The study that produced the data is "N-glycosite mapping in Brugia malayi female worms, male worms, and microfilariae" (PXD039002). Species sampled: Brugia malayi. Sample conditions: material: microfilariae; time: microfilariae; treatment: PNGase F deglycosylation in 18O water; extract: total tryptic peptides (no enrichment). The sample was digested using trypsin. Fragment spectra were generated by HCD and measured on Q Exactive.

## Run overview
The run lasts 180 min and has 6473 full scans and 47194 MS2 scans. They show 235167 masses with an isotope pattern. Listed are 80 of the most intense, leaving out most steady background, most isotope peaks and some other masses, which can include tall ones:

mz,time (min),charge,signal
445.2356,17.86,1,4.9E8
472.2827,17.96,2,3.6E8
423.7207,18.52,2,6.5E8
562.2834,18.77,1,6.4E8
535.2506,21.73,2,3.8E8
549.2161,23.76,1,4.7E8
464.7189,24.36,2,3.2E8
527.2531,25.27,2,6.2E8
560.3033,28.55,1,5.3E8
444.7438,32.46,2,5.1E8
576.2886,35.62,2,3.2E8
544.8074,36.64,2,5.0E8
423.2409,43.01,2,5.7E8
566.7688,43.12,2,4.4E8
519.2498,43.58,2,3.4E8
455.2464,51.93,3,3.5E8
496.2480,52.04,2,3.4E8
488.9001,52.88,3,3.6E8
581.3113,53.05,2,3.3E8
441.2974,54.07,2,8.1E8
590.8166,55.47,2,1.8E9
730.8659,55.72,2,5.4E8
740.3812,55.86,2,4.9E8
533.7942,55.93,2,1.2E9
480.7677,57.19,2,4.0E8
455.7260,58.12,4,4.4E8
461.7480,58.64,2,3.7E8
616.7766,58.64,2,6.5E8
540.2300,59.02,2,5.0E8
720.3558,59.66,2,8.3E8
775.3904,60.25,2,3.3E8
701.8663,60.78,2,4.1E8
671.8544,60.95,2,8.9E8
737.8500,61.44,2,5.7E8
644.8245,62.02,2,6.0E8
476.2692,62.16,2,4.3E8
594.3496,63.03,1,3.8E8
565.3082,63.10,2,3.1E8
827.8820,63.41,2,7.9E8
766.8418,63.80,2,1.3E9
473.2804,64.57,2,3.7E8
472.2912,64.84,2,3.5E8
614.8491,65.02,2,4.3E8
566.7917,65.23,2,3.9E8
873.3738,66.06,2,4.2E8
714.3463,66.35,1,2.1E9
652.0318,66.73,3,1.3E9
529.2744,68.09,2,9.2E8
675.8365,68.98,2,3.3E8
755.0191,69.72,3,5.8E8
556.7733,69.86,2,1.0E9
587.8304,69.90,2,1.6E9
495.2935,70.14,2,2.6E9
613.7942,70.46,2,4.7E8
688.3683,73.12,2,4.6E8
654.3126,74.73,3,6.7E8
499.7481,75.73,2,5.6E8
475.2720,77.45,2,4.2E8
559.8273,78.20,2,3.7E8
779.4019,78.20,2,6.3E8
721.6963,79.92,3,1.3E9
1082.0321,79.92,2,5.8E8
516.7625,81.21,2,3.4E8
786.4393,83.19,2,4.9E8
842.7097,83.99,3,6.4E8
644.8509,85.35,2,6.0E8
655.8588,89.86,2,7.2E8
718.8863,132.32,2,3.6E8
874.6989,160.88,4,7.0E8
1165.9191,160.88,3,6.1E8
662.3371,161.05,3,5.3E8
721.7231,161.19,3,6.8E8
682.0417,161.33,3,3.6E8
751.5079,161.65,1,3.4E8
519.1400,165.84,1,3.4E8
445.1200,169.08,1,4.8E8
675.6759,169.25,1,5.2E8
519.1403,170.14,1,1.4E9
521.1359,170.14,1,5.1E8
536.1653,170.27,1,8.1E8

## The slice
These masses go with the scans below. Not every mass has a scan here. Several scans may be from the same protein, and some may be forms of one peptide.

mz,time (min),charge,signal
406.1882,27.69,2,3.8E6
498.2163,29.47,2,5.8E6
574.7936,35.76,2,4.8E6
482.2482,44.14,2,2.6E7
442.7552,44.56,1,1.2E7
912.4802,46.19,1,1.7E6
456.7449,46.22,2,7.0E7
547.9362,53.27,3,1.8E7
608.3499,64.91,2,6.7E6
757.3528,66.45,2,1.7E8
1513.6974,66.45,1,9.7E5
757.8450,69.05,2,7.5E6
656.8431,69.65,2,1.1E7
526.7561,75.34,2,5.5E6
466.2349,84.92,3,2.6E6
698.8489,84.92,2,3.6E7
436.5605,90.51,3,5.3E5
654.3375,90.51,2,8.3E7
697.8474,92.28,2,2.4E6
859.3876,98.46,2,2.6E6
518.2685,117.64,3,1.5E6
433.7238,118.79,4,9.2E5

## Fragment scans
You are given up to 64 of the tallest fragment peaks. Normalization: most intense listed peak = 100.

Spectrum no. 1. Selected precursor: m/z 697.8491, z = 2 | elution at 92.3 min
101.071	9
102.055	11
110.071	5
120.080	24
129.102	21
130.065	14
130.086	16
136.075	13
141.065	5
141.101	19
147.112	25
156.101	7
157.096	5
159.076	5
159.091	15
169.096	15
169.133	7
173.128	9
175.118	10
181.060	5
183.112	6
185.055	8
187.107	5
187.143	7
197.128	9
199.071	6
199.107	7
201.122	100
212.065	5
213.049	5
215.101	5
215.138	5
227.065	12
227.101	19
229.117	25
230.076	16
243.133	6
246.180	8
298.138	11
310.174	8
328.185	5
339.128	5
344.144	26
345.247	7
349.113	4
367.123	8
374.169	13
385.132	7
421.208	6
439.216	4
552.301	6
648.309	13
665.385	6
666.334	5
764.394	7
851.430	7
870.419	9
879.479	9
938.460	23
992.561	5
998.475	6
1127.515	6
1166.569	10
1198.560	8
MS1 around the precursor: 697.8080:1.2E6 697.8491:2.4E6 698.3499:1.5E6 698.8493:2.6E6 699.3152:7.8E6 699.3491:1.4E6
Peaks accounted for: [(175.12, "y1"), (666.33, "y5"), (870.42, "y7"), (998.48, "y8"), (1127.52, "y9"), (1198.56, "y10"), (648.31, "y11 2+"), (197.13, "b2"), (169.13, "a2"), (101.07, "Q immonium"), (102.06, "E immonium"), (120.08, "F immonium"), (159.09, "W immonium")]
Assignment: VPAEQGFASFWR
Chance of being right: 90%
Other possibilities: none
Protein: ADP/ATP translocase (Bm5459, A0A0I9N461)

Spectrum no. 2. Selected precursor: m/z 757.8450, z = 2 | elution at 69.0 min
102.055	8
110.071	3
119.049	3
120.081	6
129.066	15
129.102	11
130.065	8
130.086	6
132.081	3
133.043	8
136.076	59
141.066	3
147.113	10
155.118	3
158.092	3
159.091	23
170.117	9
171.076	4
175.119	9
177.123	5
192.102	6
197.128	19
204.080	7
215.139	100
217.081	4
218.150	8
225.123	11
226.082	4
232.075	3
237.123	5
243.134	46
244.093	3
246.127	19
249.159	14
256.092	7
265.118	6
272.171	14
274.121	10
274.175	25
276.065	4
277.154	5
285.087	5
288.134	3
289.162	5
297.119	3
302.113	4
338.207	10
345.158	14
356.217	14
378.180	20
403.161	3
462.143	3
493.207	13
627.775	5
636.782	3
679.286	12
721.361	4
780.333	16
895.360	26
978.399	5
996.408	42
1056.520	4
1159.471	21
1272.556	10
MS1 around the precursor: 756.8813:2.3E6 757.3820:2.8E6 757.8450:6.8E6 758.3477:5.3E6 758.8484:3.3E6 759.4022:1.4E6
Peaks accounted for: [(147.11, "y1"), (218.15, "y2"), (378.18, "y3"), (493.21, "y4"), (679.29, "y5"), (780.33, "y6"), (895.36, "y7"), (996.41, "y8"), (1159.47, "y9"), (1272.56, "y10"), (636.78, "y10 2+"), (243.13, "b2"), (356.22, "b3"), (129.10, "y1-H2O"), (130.09, "y1-NH3"), (978.40, "y8-H2O"), (627.78, "y10-H2O 2+"), (225.12, "b2-H2O"), (338.21, "b3-H2O"), (102.06, "a1"), (215.14, "a2"), (204.08, "internal-C(+57.02)A-CO"), (217.08, "internal-TN(+0.98)"), (232.08, "internal-C(+57.02)A"), (237.12, "internal-YT-CO"), (249.16, "internal-LY-CO"), (265.12, "internal-YT"), (276.07, "internal-DC(+57.02)"), (277.15, "internal-LY"), (288.13, "internal-TW"), (302.11, "internal-WD"), (403.16, "internal-N(+0.98)TW"), (462.14, "internal-WDC(+57.02)"), (133.04, "C(cam) immonium"), (136.08, "Y immonium"), (159.09, "W immonium")]
Assignment: EILYTN(+0.98)TWDC(+57.02)AK
Chance of being right: 99%
Other possibilities: none
Protein: ADP/ATP translocase (Bm5459, A0A0I9N461)

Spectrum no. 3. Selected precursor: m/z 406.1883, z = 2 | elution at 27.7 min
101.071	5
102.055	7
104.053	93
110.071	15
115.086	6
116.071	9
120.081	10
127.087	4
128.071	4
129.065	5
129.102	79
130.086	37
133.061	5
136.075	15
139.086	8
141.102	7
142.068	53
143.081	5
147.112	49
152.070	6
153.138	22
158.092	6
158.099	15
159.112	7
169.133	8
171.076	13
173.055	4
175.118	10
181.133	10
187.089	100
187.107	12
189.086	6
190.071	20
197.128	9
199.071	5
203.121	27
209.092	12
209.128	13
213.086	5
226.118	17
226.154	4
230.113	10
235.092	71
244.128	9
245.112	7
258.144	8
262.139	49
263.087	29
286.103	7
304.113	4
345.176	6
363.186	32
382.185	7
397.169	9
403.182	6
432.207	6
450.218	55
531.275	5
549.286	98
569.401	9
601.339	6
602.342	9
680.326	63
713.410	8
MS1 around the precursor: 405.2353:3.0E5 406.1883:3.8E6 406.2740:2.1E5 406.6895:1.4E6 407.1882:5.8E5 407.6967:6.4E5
Peaks accounted for: [(147.11, "y1"), (262.14, "y2"), (363.19, "y3"), (450.22, "y4"), (549.29, "y5"), (680.33, "y6"), (263.09, "b2"), (129.10, "y1-H2O"), (130.09, "y1-NH3"), (244.13, "y2-H2O"), (245.11, "y2-NH3"), (345.18, "y3-H2O"), (432.21, "y4-H2O"), (531.28, "y5-H2O"), (235.09, "a2"), (159.11, "internal-VS-CO"), (171.08, "internal-ST-H2O"), (187.11, "internal-VS"), (189.09, "internal-ST"), (286.10, "internal-STD-H2O"), (304.11, "internal-STD"), (403.18, "internal-VSTD"), (104.05, "M immonium")]
Assignment: MMVSTDK
Chance of being right: 99%
Other possibilities: none
Protein: ADP/ATP translocase (Bm5459, A0A0I9N461)

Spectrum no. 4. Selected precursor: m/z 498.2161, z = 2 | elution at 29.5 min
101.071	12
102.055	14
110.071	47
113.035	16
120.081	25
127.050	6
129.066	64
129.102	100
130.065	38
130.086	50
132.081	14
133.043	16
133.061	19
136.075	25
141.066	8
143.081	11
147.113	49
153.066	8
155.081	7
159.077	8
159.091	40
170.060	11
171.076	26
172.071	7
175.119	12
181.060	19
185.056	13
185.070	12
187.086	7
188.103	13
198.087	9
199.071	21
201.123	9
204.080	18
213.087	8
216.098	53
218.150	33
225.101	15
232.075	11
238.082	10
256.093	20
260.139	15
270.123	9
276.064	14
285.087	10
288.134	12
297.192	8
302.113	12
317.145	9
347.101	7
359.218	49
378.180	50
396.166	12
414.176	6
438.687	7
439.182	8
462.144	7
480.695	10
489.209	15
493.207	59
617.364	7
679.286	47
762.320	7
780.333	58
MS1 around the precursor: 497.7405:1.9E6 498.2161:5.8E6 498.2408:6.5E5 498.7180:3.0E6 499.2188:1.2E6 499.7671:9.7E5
Against scan 2, the neutral mass is about 519.26 Da lighter. Recurring here: scan 2's y1, y2, y3, y4, y5 and y6.
Peaks accounted for: [(147.11, "y1"), (218.15, "y2"), (378.18, "y3"), (493.21, "y4"), (679.29, "y5"), (780.33, "y6"), (216.10, "b2"), (317.15, "b3"), (129.10, "y1-H2O"), (130.09, "y1-NH3"), (201.12, "y2-NH3"), (762.32, "y6-H2O"), (438.69, "y7-H2O 2+"), (439.18, "y7-NH3 2+"), (198.09, "b2-H2O"), (199.07, "b2-NH3"), (188.10, "a2"), (489.21, "parent-H2O 2+"), (347.10, "internal-DC(+57.02)A"), (462.14, "internal-WDC(+57.02)"), (133.04, "C(cam) immonium"), (159.09, "W immonium")]
Assignment: TNTWDC(+57.02)AK
Chance of being right: 99%
Other possibilities: none
Protein: ADP/ATP translocase (Bm5459, A0A0I9N461)

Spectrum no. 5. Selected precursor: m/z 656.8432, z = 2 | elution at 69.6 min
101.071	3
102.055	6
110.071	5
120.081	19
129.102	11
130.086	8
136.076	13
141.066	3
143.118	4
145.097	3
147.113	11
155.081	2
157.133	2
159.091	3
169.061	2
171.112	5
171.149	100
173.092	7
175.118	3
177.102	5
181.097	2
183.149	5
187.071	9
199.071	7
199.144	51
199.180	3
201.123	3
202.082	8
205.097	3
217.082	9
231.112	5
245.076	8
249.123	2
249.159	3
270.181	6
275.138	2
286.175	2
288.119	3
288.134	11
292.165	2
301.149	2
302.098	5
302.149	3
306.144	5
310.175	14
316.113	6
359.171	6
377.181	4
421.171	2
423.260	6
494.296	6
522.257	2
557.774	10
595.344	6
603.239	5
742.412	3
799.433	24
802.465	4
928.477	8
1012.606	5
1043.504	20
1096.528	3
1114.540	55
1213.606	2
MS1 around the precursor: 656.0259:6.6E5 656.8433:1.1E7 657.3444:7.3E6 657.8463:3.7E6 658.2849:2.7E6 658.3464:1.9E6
Peaks accounted for: [(147.11, "y1"), (310.18, "y2"), (423.26, "y3"), (494.30, "y4"), (595.34, "y5"), (742.41, "y6"), (799.43, "y7"), (928.48, "y8"), (1043.50, "y9"), (522.26, "y9 2+"), (1114.54, "y10"), (557.77, "y10 2+"), (1213.61, "y11"), (199.14, "b2"), (270.18, "b3"), (129.10, "y1-H2O"), (130.09, "y1-NH3"), (292.17, "y2-H2O"), (1096.53, "y10-H2O"), (171.15, "a2"), (143.12, "internal-VA-CO"), (145.10, "internal-TA-CO"), (155.08, "internal-TA-H2O"), (171.11, "internal-VA"), (173.09, "internal-TA"), (177.10, "internal-GF-CO"), (187.07, "internal-AN(+0.98)"), (205.10, "internal-GF"), (217.08, "internal-N(+0.98)E-CO"), (231.11, "internal-FT-H2O"), (245.08, "internal-N(+0.98)E"), (249.12, "internal-FT"), (286.18, "internal-TAL"), (288.13, "internal-GFT-H2O"), (302.10, "internal-N(+0.98)EG"), (306.14, "internal-GFT"), (316.11, "internal-AN(+0.98)E"), (377.18, "internal-GFTA"), (102.06, "E immonium"), (120.08, "F immonium"), (136.08, "Y immonium")]
Assignment: VVAN(+0.98)EGFTALYK
Chance of being right: 99%
Other possibilities: none
Protein: ADP/ATP translocase (Bm5459, A0A0I9N461)

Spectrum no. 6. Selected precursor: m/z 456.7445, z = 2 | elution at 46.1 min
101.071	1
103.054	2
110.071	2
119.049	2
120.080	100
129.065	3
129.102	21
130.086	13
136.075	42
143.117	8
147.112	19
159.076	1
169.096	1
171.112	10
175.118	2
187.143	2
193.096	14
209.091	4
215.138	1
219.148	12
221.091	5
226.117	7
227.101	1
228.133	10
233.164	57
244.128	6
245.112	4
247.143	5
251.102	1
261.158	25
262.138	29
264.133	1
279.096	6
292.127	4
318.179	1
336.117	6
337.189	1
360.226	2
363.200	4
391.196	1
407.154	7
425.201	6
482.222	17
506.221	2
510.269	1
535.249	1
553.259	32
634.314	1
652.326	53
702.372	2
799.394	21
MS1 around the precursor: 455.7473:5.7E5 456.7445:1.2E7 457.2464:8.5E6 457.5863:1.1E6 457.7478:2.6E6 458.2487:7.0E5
Peaks accounted for: [(147.11, "y1"), (262.14, "y2"), (425.20, "y3"), (482.22, "y4"), (553.26, "y5"), (652.33, "y6"), (799.39, "y7"), (261.16, "b2"), (360.23, "b3"), (129.10, "y1-H2O"), (130.09, "y1-NH3"), (244.13, "y2-H2O"), (245.11, "y2-NH3"), (535.25, "y5-H2O"), (634.31, "y6-H2O"), (391.20, "y7-H2O 2+"), (233.16, "a2"), (101.07, "internal-AG-CO"), (129.07, "internal-AG"), (143.12, "internal-VA-CO"), (171.11, "internal-VA"), (193.10, "internal-GY-CO"), (219.15, "internal-FV-CO"), (221.09, "internal-GY"), (228.13, "internal-VAG"), (247.14, "internal-FV"), (251.10, "internal-YD-CO"), (279.10, "internal-YD"), (292.13, "internal-AGY"), (318.18, "internal-FVA"), (336.12, "internal-GYD"), (407.15, "internal-AGYD"), (120.08, "F immonium"), (136.08, "Y immonium")]
Assignment: IFVAGYDK
Chance of being right: 99%
Other possibilities: none
Protein: ADP/ATP translocase (Bm5459, A0A0I9N461)

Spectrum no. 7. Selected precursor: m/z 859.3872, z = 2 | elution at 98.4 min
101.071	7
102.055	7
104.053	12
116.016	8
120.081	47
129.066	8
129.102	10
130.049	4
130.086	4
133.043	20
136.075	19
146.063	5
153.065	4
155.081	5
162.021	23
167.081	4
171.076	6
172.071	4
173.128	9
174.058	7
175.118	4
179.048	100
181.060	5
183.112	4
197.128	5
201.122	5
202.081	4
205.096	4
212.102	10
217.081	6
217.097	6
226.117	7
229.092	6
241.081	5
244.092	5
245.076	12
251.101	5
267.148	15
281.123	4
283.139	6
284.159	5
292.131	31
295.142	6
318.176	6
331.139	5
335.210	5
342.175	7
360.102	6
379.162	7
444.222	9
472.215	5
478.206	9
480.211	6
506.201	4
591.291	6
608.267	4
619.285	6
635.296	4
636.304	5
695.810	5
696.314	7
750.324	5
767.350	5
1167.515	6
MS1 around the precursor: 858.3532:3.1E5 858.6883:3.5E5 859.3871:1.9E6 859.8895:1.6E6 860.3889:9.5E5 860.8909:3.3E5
Peaks accounted for: [(179.05, "y1"), (292.13, "y2"), (379.16, "y3"), (480.21, "y4"), (608.27, "y6"), (295.14, "b2"), (636.30, "b6"), (767.35, "b7"), (1167.52, "b13"), (506.20, "b5-NH3"), (619.29, "b6-NH3"), (750.32, "b7-NH3"), (267.15, "a2"), (101.07, "internal-GA-CO"), (129.07, "internal-GA"), (172.07, "internal-GN"), (173.13, "internal-SL-CO"), (183.11, "internal-SL-H2O"), (201.12, "internal-SL"), (202.08, "internal-SGG"), (205.10, "internal-FG"), (229.09, "internal-GGN"), (342.18, "internal-GGNL"), (104.05, "M immonium"), (120.08, "F immonium"), (133.04, "C(cam) immonium")]
Assignment: FFGGNLMSGGAAGATSLC(+57.02)
Chance of being right: 99%
Other possibilities: none
Protein: ADP/ATP translocase (Bm5459, A0A0I9N461)

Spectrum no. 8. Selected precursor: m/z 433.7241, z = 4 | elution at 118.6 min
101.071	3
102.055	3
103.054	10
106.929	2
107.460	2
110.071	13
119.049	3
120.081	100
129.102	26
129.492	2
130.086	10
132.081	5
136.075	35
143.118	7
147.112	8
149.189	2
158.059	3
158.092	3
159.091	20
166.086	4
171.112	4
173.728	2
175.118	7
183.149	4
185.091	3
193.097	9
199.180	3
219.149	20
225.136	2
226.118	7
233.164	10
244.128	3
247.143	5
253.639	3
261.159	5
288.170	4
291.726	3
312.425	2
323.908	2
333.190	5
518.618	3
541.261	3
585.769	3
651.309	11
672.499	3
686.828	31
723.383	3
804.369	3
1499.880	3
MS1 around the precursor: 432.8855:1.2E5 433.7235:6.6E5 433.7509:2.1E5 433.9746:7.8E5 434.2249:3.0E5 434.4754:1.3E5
Peaks accounted for: [(147.11, "y1"), (333.19, "y2"), (723.38, "y5"), (651.31, "y10 2+"), (686.83, "y11 2+"), (261.16, "b2"), (129.10, "y1-H2O"), (130.09, "y1-NH3"), (233.16, "a2"), (143.12, "internal-VA-CO"), (171.11, "internal-VA"), (219.15, "internal-FV-CO"), (244.13, "internal-DK"), (247.14, "internal-FV"), (120.08, "F immonium"), (136.08, "Y immonium"), (159.09, "W immonium")]
Assignment: IFVAGYDKDKDFWK
Chance of being right: 99%
Other possibilities: none
Protein: ADP/ATP translocase (Bm5459, A0A0I9N461)

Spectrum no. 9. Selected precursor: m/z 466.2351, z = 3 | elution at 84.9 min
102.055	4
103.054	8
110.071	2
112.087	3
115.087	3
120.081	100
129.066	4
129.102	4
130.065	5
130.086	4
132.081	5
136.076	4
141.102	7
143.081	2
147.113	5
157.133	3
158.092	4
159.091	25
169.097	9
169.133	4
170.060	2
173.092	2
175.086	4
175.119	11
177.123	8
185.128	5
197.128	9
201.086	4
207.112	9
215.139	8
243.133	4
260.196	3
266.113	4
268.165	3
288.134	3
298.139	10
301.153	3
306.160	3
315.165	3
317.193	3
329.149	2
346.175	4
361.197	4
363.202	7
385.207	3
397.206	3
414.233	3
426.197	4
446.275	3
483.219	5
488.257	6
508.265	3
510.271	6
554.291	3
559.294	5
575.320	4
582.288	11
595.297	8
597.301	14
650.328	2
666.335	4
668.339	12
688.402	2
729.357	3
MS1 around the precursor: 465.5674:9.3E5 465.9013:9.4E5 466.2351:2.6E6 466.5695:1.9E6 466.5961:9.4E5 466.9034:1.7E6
Peaks accounted for: [(175.12, "y1"), (361.20, "y2"), (508.27, "y3"), (595.30, "y4"), (666.34, "y5"), (197.13, "b2"), (268.17, "b3"), (397.21, "b4"), (582.29, "b6"), (729.36, "b7"), (158.09, "y1-NH3"), (169.13, "a2"), (554.29, "a6"), (141.10, "internal-PA-CO"), (169.10, "internal-PA"), (173.09, "internal-AE-CO"), (201.09, "internal-AE"), (298.14, "internal-PAE"), (426.20, "internal-PAEQ"), (483.22, "internal-PAEQG"), (102.06, "E immonium"), (112.09, "R-NH3 immonium"), (120.08, "F immonium"), (159.09, "W immonium")]
Assignment: VPAEQGFASFWR as its M+2 isotope
Chance of being right: 99%
Other possibilities: none
Protein: ADP/ATP translocase (Bm5459, A0A0I9N461)

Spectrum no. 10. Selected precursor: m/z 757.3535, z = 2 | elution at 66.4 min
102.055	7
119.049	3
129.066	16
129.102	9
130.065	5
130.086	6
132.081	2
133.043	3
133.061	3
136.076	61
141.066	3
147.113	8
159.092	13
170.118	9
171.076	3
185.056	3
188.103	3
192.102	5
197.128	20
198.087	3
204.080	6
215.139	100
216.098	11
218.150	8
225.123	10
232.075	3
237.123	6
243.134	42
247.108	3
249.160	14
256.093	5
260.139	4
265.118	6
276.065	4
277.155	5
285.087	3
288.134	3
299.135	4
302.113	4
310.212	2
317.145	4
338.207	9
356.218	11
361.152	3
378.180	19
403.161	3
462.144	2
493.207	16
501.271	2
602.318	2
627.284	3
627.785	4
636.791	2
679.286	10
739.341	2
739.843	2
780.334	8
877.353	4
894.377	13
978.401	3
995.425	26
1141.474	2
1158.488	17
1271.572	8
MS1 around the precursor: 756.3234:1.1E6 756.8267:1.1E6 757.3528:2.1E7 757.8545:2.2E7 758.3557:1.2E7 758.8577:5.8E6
Compared with scan 2, the neutral mass is about 0.98 Da lighter. The peaks in common include that scan's b2, b3, y1, y2, y3, y4, y5 and y6. Moved by the same mass: that scan's y7 to 894.38, y8 to 995.43, y9 to 1158.49, y10 to 1271.57.
Peaks accounted for: [(147.11, "y1"), (218.15, "y2"), (378.18, "y3"), (493.21, "y4"), (679.29, "y5"), (780.33, "y6"), (894.38, "y7"), (995.43, "y8"), (1158.49, "y9"), (1271.57, "y10"), (243.13, "b2"), (356.22, "b3"), (129.10, "y1-H2O"), (130.09, "y1-NH3"), (361.15, "y3-NH3"), (877.35, "y7-NH3"), (978.40, "y8-NH3"), (627.28, "y10-H2O 2+"), (225.12, "b2-H2O"), (338.21, "b3-H2O"), (501.27, "b4-H2O"), (602.32, "b5-H2O"), (102.06, "a1"), (215.14, "a2"), (188.10, "internal-TN-CO"), (198.09, "internal-TN-H2O"), (204.08, "internal-C(+57.02)A-CO"), (216.10, "internal-TN"), (232.08, "internal-C(+57.02)A"), (237.12, "internal-YT-CO"), (247.11, "internal-YT-H2O"), (249.16, "internal-LY-CO"), (260.14, "internal-TW-CO"), (265.12, "internal-YT"), (276.07, "internal-DC(+57.02)"), (277.16, "internal-LY"), (288.13, "internal-TW"), (299.14, "internal-TNT-H2O"), (302.11, "internal-WD"), (317.15, "internal-TNT"), (403.16, "internal-TWD"), (462.14, "internal-WDC(+57.02)"), (133.04, "C(cam) immonium"), (136.08, "Y immonium"), (159.09, "W immonium"), (627.79, "y10-H2O 2+ isotope")]
Assignment: EILYTNTWDC(+57.02)AK
Chance of being right: 99%
Other possibilities: none
Protein: ADP/ATP translocase (Bm5459, A0A0I9N461)

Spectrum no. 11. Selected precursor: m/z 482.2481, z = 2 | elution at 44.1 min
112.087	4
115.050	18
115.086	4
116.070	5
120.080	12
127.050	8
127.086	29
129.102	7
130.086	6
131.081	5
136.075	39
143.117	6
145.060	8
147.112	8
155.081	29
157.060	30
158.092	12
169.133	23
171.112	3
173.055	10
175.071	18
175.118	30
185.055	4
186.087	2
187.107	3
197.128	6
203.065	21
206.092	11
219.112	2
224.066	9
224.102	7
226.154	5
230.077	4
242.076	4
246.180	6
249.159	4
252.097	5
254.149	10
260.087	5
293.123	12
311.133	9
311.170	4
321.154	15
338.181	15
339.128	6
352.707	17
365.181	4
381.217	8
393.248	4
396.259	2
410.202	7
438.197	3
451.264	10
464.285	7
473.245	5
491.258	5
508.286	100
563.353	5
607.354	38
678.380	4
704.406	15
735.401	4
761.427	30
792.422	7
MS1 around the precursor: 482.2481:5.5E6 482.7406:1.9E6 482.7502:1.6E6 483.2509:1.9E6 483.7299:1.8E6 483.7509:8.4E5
Peaks accounted for: [(175.12, "y1"), (338.18, "y2"), (451.26, "y3"), (508.29, "y4"), (607.35, "y5"), (704.41, "y6"), (352.71, "y6 2+"), (761.43, "y7"), (381.22, "y7 2+"), (203.07, "b2"), (260.09, "b3"), (158.09, "y1-NH3"), (321.15, "y2-NH3"), (491.26, "y4-NH3"), (185.06, "b2-H2O"), (242.08, "b3-H2O"), (339.13, "b4-H2O"), (438.20, "b5-H2O"), (175.07, "a2"), (473.25, "parent-H2O 2+"), (127.09, "internal-GP-CO"), (143.12, "internal-GL-CO"), (145.06, "internal-DG-CO"), (155.08, "internal-GP"), (169.13, "internal-PV-CO"), (171.11, "internal-GL"), (173.06, "internal-DG"), (197.13, "internal-PV"), (254.15, "internal-GPV"), (311.17, "internal-GPVG"), (112.09, "R-NH3 immonium"), (136.08, "Y immonium")]
Assignment: SDGPVGLYR
Chance of being right: 99%
Other possibilities: none
Protein: ADP/ATP translocase (Bm5459, A0A0I9N461)

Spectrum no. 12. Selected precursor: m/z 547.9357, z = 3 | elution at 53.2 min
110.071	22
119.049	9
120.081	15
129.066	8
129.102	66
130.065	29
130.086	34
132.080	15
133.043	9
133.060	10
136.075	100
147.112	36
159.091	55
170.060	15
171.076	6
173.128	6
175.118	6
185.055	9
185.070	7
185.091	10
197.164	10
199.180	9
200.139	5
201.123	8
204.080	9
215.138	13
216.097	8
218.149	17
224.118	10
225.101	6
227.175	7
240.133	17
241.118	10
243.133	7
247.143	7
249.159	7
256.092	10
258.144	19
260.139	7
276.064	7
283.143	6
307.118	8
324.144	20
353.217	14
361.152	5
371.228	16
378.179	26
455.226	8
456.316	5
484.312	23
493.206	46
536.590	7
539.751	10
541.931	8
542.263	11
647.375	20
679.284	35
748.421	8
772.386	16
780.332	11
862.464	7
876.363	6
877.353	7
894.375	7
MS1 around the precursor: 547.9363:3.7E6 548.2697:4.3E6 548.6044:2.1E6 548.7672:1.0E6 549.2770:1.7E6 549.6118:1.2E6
Relative to scan 10, the neutral mass is about 128.09 Da heavier. Recurring here: that scan's y1, y2, y3, y4, y5, y6 and y7. Moved by the same mass: that scan's b2 to 371.23 (b3 here), b3 to 484.31 (b4 here).
Peaks accounted for: [(147.11, "y1"), (218.15, "y2"), (378.18, "y3"), (493.21, "y4"), (679.28, "y5"), (780.33, "y6"), (894.38, "y7"), (258.14, "b2"), (371.23, "b3"), (484.31, "b4"), (647.38, "b5"), (748.42, "b6"), (862.46, "b7"), (129.10, "y1-H2O"), (130.09, "y1-NH3"), (200.14, "y2-H2O"), (201.12, "y2-NH3"), (361.15, "y3-NH3"), (876.36, "y7-H2O"), (877.35, "y7-NH3"), (240.13, "b2-H2O"), (241.12, "b2-NH3"), (353.22, "b3-H2O"), (456.32, "a4"), (541.93, "parent-H2O 3+"), (542.26, "parent-NH3 3+"), (199.18, "internal-IL-CO"), (215.14, "internal-EI-CO"), (216.10, "internal-TN"), (227.18, "internal-IL"), (243.13, "internal-EI"), (276.06, "internal-DC(+57.02)"), (133.04, "C(cam) immonium"), (136.08, "Y immonium"), (159.09, "W immonium")]
Assignment: KEILYTNTWDC(+57.02)AK
Chance of being right: 99%
Other possibilities: none
Protein: ADP/ATP translocase (Bm5459, A0A0I9N461)

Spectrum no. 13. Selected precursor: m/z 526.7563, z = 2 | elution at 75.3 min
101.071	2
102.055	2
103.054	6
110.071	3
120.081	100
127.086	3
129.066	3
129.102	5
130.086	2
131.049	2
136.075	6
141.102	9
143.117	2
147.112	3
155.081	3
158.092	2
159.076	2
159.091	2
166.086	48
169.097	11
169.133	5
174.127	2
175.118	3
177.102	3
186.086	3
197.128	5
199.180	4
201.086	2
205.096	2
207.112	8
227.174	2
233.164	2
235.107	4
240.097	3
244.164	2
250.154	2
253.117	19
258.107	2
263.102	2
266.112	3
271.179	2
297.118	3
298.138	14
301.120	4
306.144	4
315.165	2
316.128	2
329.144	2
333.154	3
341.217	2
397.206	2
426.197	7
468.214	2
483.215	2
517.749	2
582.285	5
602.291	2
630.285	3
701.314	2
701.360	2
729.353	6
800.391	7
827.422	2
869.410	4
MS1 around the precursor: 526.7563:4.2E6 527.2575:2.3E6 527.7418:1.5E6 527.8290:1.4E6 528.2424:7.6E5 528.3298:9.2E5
Peaks accounted for: [(166.09, "y1"), (253.12, "y2"), (197.13, "b2"), (397.21, "b4"), (582.29, "b6"), (729.35, "b7"), (800.39, "b8"), (235.11, "y2-H2O"), (306.14, "y3-H2O"), (250.15, "b3-H2O"), (869.41, "b9-H2O"), (169.13, "a2"), (701.36, "a7"), (517.75, "parent-H2O 2+"), (141.10, "internal-PA-CO"), (158.09, "internal-QG-CO"), (159.08, "internal-AS"), (169.10, "internal-PA"), (177.10, "internal-GF-CO"), (186.09, "internal-QG"), (201.09, "internal-AE"), (205.10, "internal-GF"), (240.10, "internal-EQ-H2O"), (258.11, "internal-EQ"), (298.14, "internal-PAE"), (329.14, "internal-AEQ"), (333.15, "internal-QGF"), (426.20, "internal-PAEQ"), (483.22, "internal-PAEQG"), (630.29, "internal-PAEQGF"), (101.07, "Q immonium"), (102.06, "E immonium"), (120.08, "F immonium")]
Assignment: VPAEQGFASF
Chance of being right: 99%
Other possibilities: none
Protein: ADP/ATP translocase (Bm5459, A0A0I9N461)

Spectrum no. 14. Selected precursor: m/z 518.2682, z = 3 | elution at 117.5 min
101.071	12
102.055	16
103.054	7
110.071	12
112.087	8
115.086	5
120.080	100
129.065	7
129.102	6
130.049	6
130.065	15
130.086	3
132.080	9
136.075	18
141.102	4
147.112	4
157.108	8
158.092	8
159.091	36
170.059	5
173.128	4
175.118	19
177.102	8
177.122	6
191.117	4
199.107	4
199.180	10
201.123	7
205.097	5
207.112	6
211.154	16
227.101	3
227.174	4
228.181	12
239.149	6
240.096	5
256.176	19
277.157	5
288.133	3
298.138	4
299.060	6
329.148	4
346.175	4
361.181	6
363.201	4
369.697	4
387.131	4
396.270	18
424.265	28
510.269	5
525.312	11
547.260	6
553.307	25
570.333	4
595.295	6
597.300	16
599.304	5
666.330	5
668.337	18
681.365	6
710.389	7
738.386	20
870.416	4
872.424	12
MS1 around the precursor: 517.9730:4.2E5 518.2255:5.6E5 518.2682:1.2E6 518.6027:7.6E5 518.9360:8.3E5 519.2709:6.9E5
Peaks accounted for: [(175.12, "y1"), (595.30, "y4"), (666.33, "y5"), (870.42, "y7"), (256.18, "b2"), (424.27, "b4"), (553.31, "b5"), (277.16, "b5 2+"), (681.37, "b6"), (738.39, "b7"), (369.70, "b7 2+"), (157.11, "y1-H2O"), (158.09, "y1-NH3"), (239.15, "b2-NH3"), (120.08, "b2-NH3 2+"), (361.18, "b7-NH3 2+"), (228.18, "a2"), (396.27, "a4"), (525.31, "a5"), (710.39, "a7"), (177.10, "internal-GF-CO"), (205.10, "internal-GF"), (298.14, "internal-PAE"), (101.07, "Q immonium"), (102.06, "E immonium"), (112.09, "R-NH3 immonium"), (159.09, "W immonium")]
Assignment: RVPAEQGFASFWR as its M+2 isotope
Chance of being right: 99%
Other possibilities: none
Protein: ADP/ATP translocase (Bm5459, A0A0I9N461)

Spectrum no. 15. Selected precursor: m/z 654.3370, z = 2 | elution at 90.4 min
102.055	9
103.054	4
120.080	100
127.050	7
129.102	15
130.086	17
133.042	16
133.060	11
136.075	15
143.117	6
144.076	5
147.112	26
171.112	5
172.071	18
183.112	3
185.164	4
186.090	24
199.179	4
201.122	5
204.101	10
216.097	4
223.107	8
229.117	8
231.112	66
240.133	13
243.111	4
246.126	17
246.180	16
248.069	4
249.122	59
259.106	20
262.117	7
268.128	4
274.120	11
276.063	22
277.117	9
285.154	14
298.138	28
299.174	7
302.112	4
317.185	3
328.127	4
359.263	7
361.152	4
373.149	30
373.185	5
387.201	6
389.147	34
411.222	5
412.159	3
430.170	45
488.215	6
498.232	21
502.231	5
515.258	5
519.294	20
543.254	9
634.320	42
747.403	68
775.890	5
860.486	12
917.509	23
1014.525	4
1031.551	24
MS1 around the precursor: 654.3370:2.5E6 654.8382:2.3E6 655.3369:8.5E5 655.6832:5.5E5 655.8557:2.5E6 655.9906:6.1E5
Peaks accounted for: [(147.11, "y1"), (246.18, "y2"), (359.26, "y3"), (519.29, "y4"), (634.32, "y5"), (747.40, "y6"), (860.49, "y7"), (917.51, "y8"), (1031.55, "y9"), (277.12, "b2"), (129.10, "y1-H2O"), (130.09, "y1-NH3"), (1014.53, "y9-NH3"), (259.11, "b2-H2O"), (373.15, "b3-H2O"), (430.17, "b4-H2O"), (543.25, "b5-H2O"), (102.06, "a1"), (249.12, "a2"), (143.12, "internal-GL-CO"), (144.08, "internal-NG-CO"), (171.11, "internal-GL"), (172.07, "internal-NG"), (201.12, "internal-ID-CO"), (229.12, "internal-ID"), (246.13, "internal-C(+57.02)L-CO"), (248.07, "internal-DC(+57.02)-CO"), (262.12, "internal-FN"), (274.12, "internal-C(+57.02)L"), (276.06, "internal-DC(+57.02)"), (285.15, "internal-NGL"), (373.19, "internal-C(+57.02)LV"), (389.15, "internal-IDC(+57.02)"), (488.22, "internal-DC(+57.02)LV"), (502.23, "internal-LIDC(+57.02)"), (120.08, "F immonium"), (133.04, "C(cam) immonium")]
Assignment: EFNGLIDC(+57.02)LVK
Chance of being right: 99%
Other possibilities: none
Protein: ADP/ATP translocase (Bm5459, A0A0I9N461)

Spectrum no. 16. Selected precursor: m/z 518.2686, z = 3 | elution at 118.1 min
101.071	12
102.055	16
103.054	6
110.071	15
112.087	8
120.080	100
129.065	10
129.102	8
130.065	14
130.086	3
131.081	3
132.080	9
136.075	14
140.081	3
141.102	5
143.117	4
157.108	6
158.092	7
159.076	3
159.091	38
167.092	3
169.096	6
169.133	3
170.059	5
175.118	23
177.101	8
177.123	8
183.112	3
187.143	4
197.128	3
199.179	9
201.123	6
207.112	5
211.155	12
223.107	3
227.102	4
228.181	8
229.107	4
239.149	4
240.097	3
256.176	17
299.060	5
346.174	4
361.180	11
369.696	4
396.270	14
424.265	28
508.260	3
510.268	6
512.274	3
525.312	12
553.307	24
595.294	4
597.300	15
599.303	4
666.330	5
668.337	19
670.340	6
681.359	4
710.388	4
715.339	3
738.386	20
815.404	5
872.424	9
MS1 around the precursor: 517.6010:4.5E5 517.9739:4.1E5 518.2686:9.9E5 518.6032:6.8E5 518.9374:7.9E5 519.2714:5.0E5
Peaks accounted for: [(175.12, "y1"), (508.26, "y3"), (595.29, "y4"), (666.33, "y5"), (256.18, "b2"), (424.27, "b4"), (553.31, "b5"), (681.36, "b6"), (738.39, "b7"), (369.70, "b7 2+"), (157.11, "y1-H2O"), (158.09, "y1-NH3"), (239.15, "b2-NH3"), (120.08, "b2-NH3 2+"), (361.18, "b7-NH3 2+"), (228.18, "a2"), (396.27, "a4"), (525.31, "a5"), (710.39, "a7"), (131.08, "internal-AS-CO"), (141.10, "internal-PA-CO"), (159.08, "internal-AS"), (169.10, "internal-PA"), (169.13, "internal-VP-CO"), (197.13, "internal-VP"), (101.07, "Q immonium"), (102.06, "E immonium"), (112.09, "R-NH3 immonium"), (159.09, "W immonium")]
Assignment: RVPAEQGFASFWR as its M+2 isotope
Chance of being right: 99%
Other possibilities: none
Protein: ADP/ATP translocase (Bm5459, A0A0I9N461)

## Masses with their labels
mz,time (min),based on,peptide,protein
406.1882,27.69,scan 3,MMVSTDK,ADP/ATP translocase (A0A0I9N461)
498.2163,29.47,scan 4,TNTWDC(+57.02)AK,ADP/ATP translocase (A0A0I9N461)
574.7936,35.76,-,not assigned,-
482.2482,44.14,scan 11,SDGPVGLYR,ADP/ATP translocase (A0A0I9N461)
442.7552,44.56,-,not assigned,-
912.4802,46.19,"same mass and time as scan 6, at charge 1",IFVAGYDK,ADP/ATP translocase (A0A0I9N461)
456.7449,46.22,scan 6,IFVAGYDK,ADP/ATP translocase (A0A0I9N461)
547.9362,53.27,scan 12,KEILYTNTWDC(+57.02)AK,ADP/ATP translocase (A0A0I9N461)
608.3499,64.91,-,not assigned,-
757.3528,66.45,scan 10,EILYTNTWDC(+57.02)AK,ADP/ATP translocase (A0A0I9N461)
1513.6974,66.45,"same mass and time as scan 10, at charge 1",EILYTNTWDC(+57.02)AK,ADP/ATP translocase (A0A0I9N461)
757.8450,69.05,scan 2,EILYTN(+0.98)TWDC(+57.02)AK,ADP/ATP translocase (A0A0I9N461)
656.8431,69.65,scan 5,VVAN(+0.98)EGFTALYK,ADP/ATP translocase (A0A0I9N461)
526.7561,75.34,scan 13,VPAEQGFASF,ADP/ATP translocase (A0A0I9N461)
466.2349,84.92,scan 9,VPAEQGFASFWR as its M+2 isotope,ADP/ATP translocase (A0A0I9N461)
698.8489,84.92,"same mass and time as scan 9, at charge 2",VPAEQGFASFWR as its M+2 isotope,ADP/ATP translocase (A0A0I9N461)
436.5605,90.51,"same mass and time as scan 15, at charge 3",EFNGLIDC(+57.02)LVK,ADP/ATP translocase (A0A0I9N461)
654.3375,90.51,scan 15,EFNGLIDC(+57.02)LVK,ADP/ATP translocase (A0A0I9N461)
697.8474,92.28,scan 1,VPAEQGFASFWR,ADP/ATP translocase (A0A0I9N461)
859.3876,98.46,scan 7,FFGGNLMSGGAAGATSLC(+57.02),ADP/ATP translocase (A0A0I9N461)
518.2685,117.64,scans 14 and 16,RVPAEQGFASFWR as its M+2 isotope,ADP/ATP translocase (A0A0I9N461)
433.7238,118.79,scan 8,IFVAGYDKDKDFWK,ADP/ATP translocase (A0A0I9N461)

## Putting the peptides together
- Scans 1, 2, 3, 4, 5, 6, 7, 8, 9, 10, 11, 12, 13, 14, 15 and 16: 13 peptides of ADP/ATP translocase (Bm5459, A0A0I9N461). These scans cover residues 79-91, 117-148, 171-181, 185-193, 218-224, 264-276 and 278-289 of its 315 residues.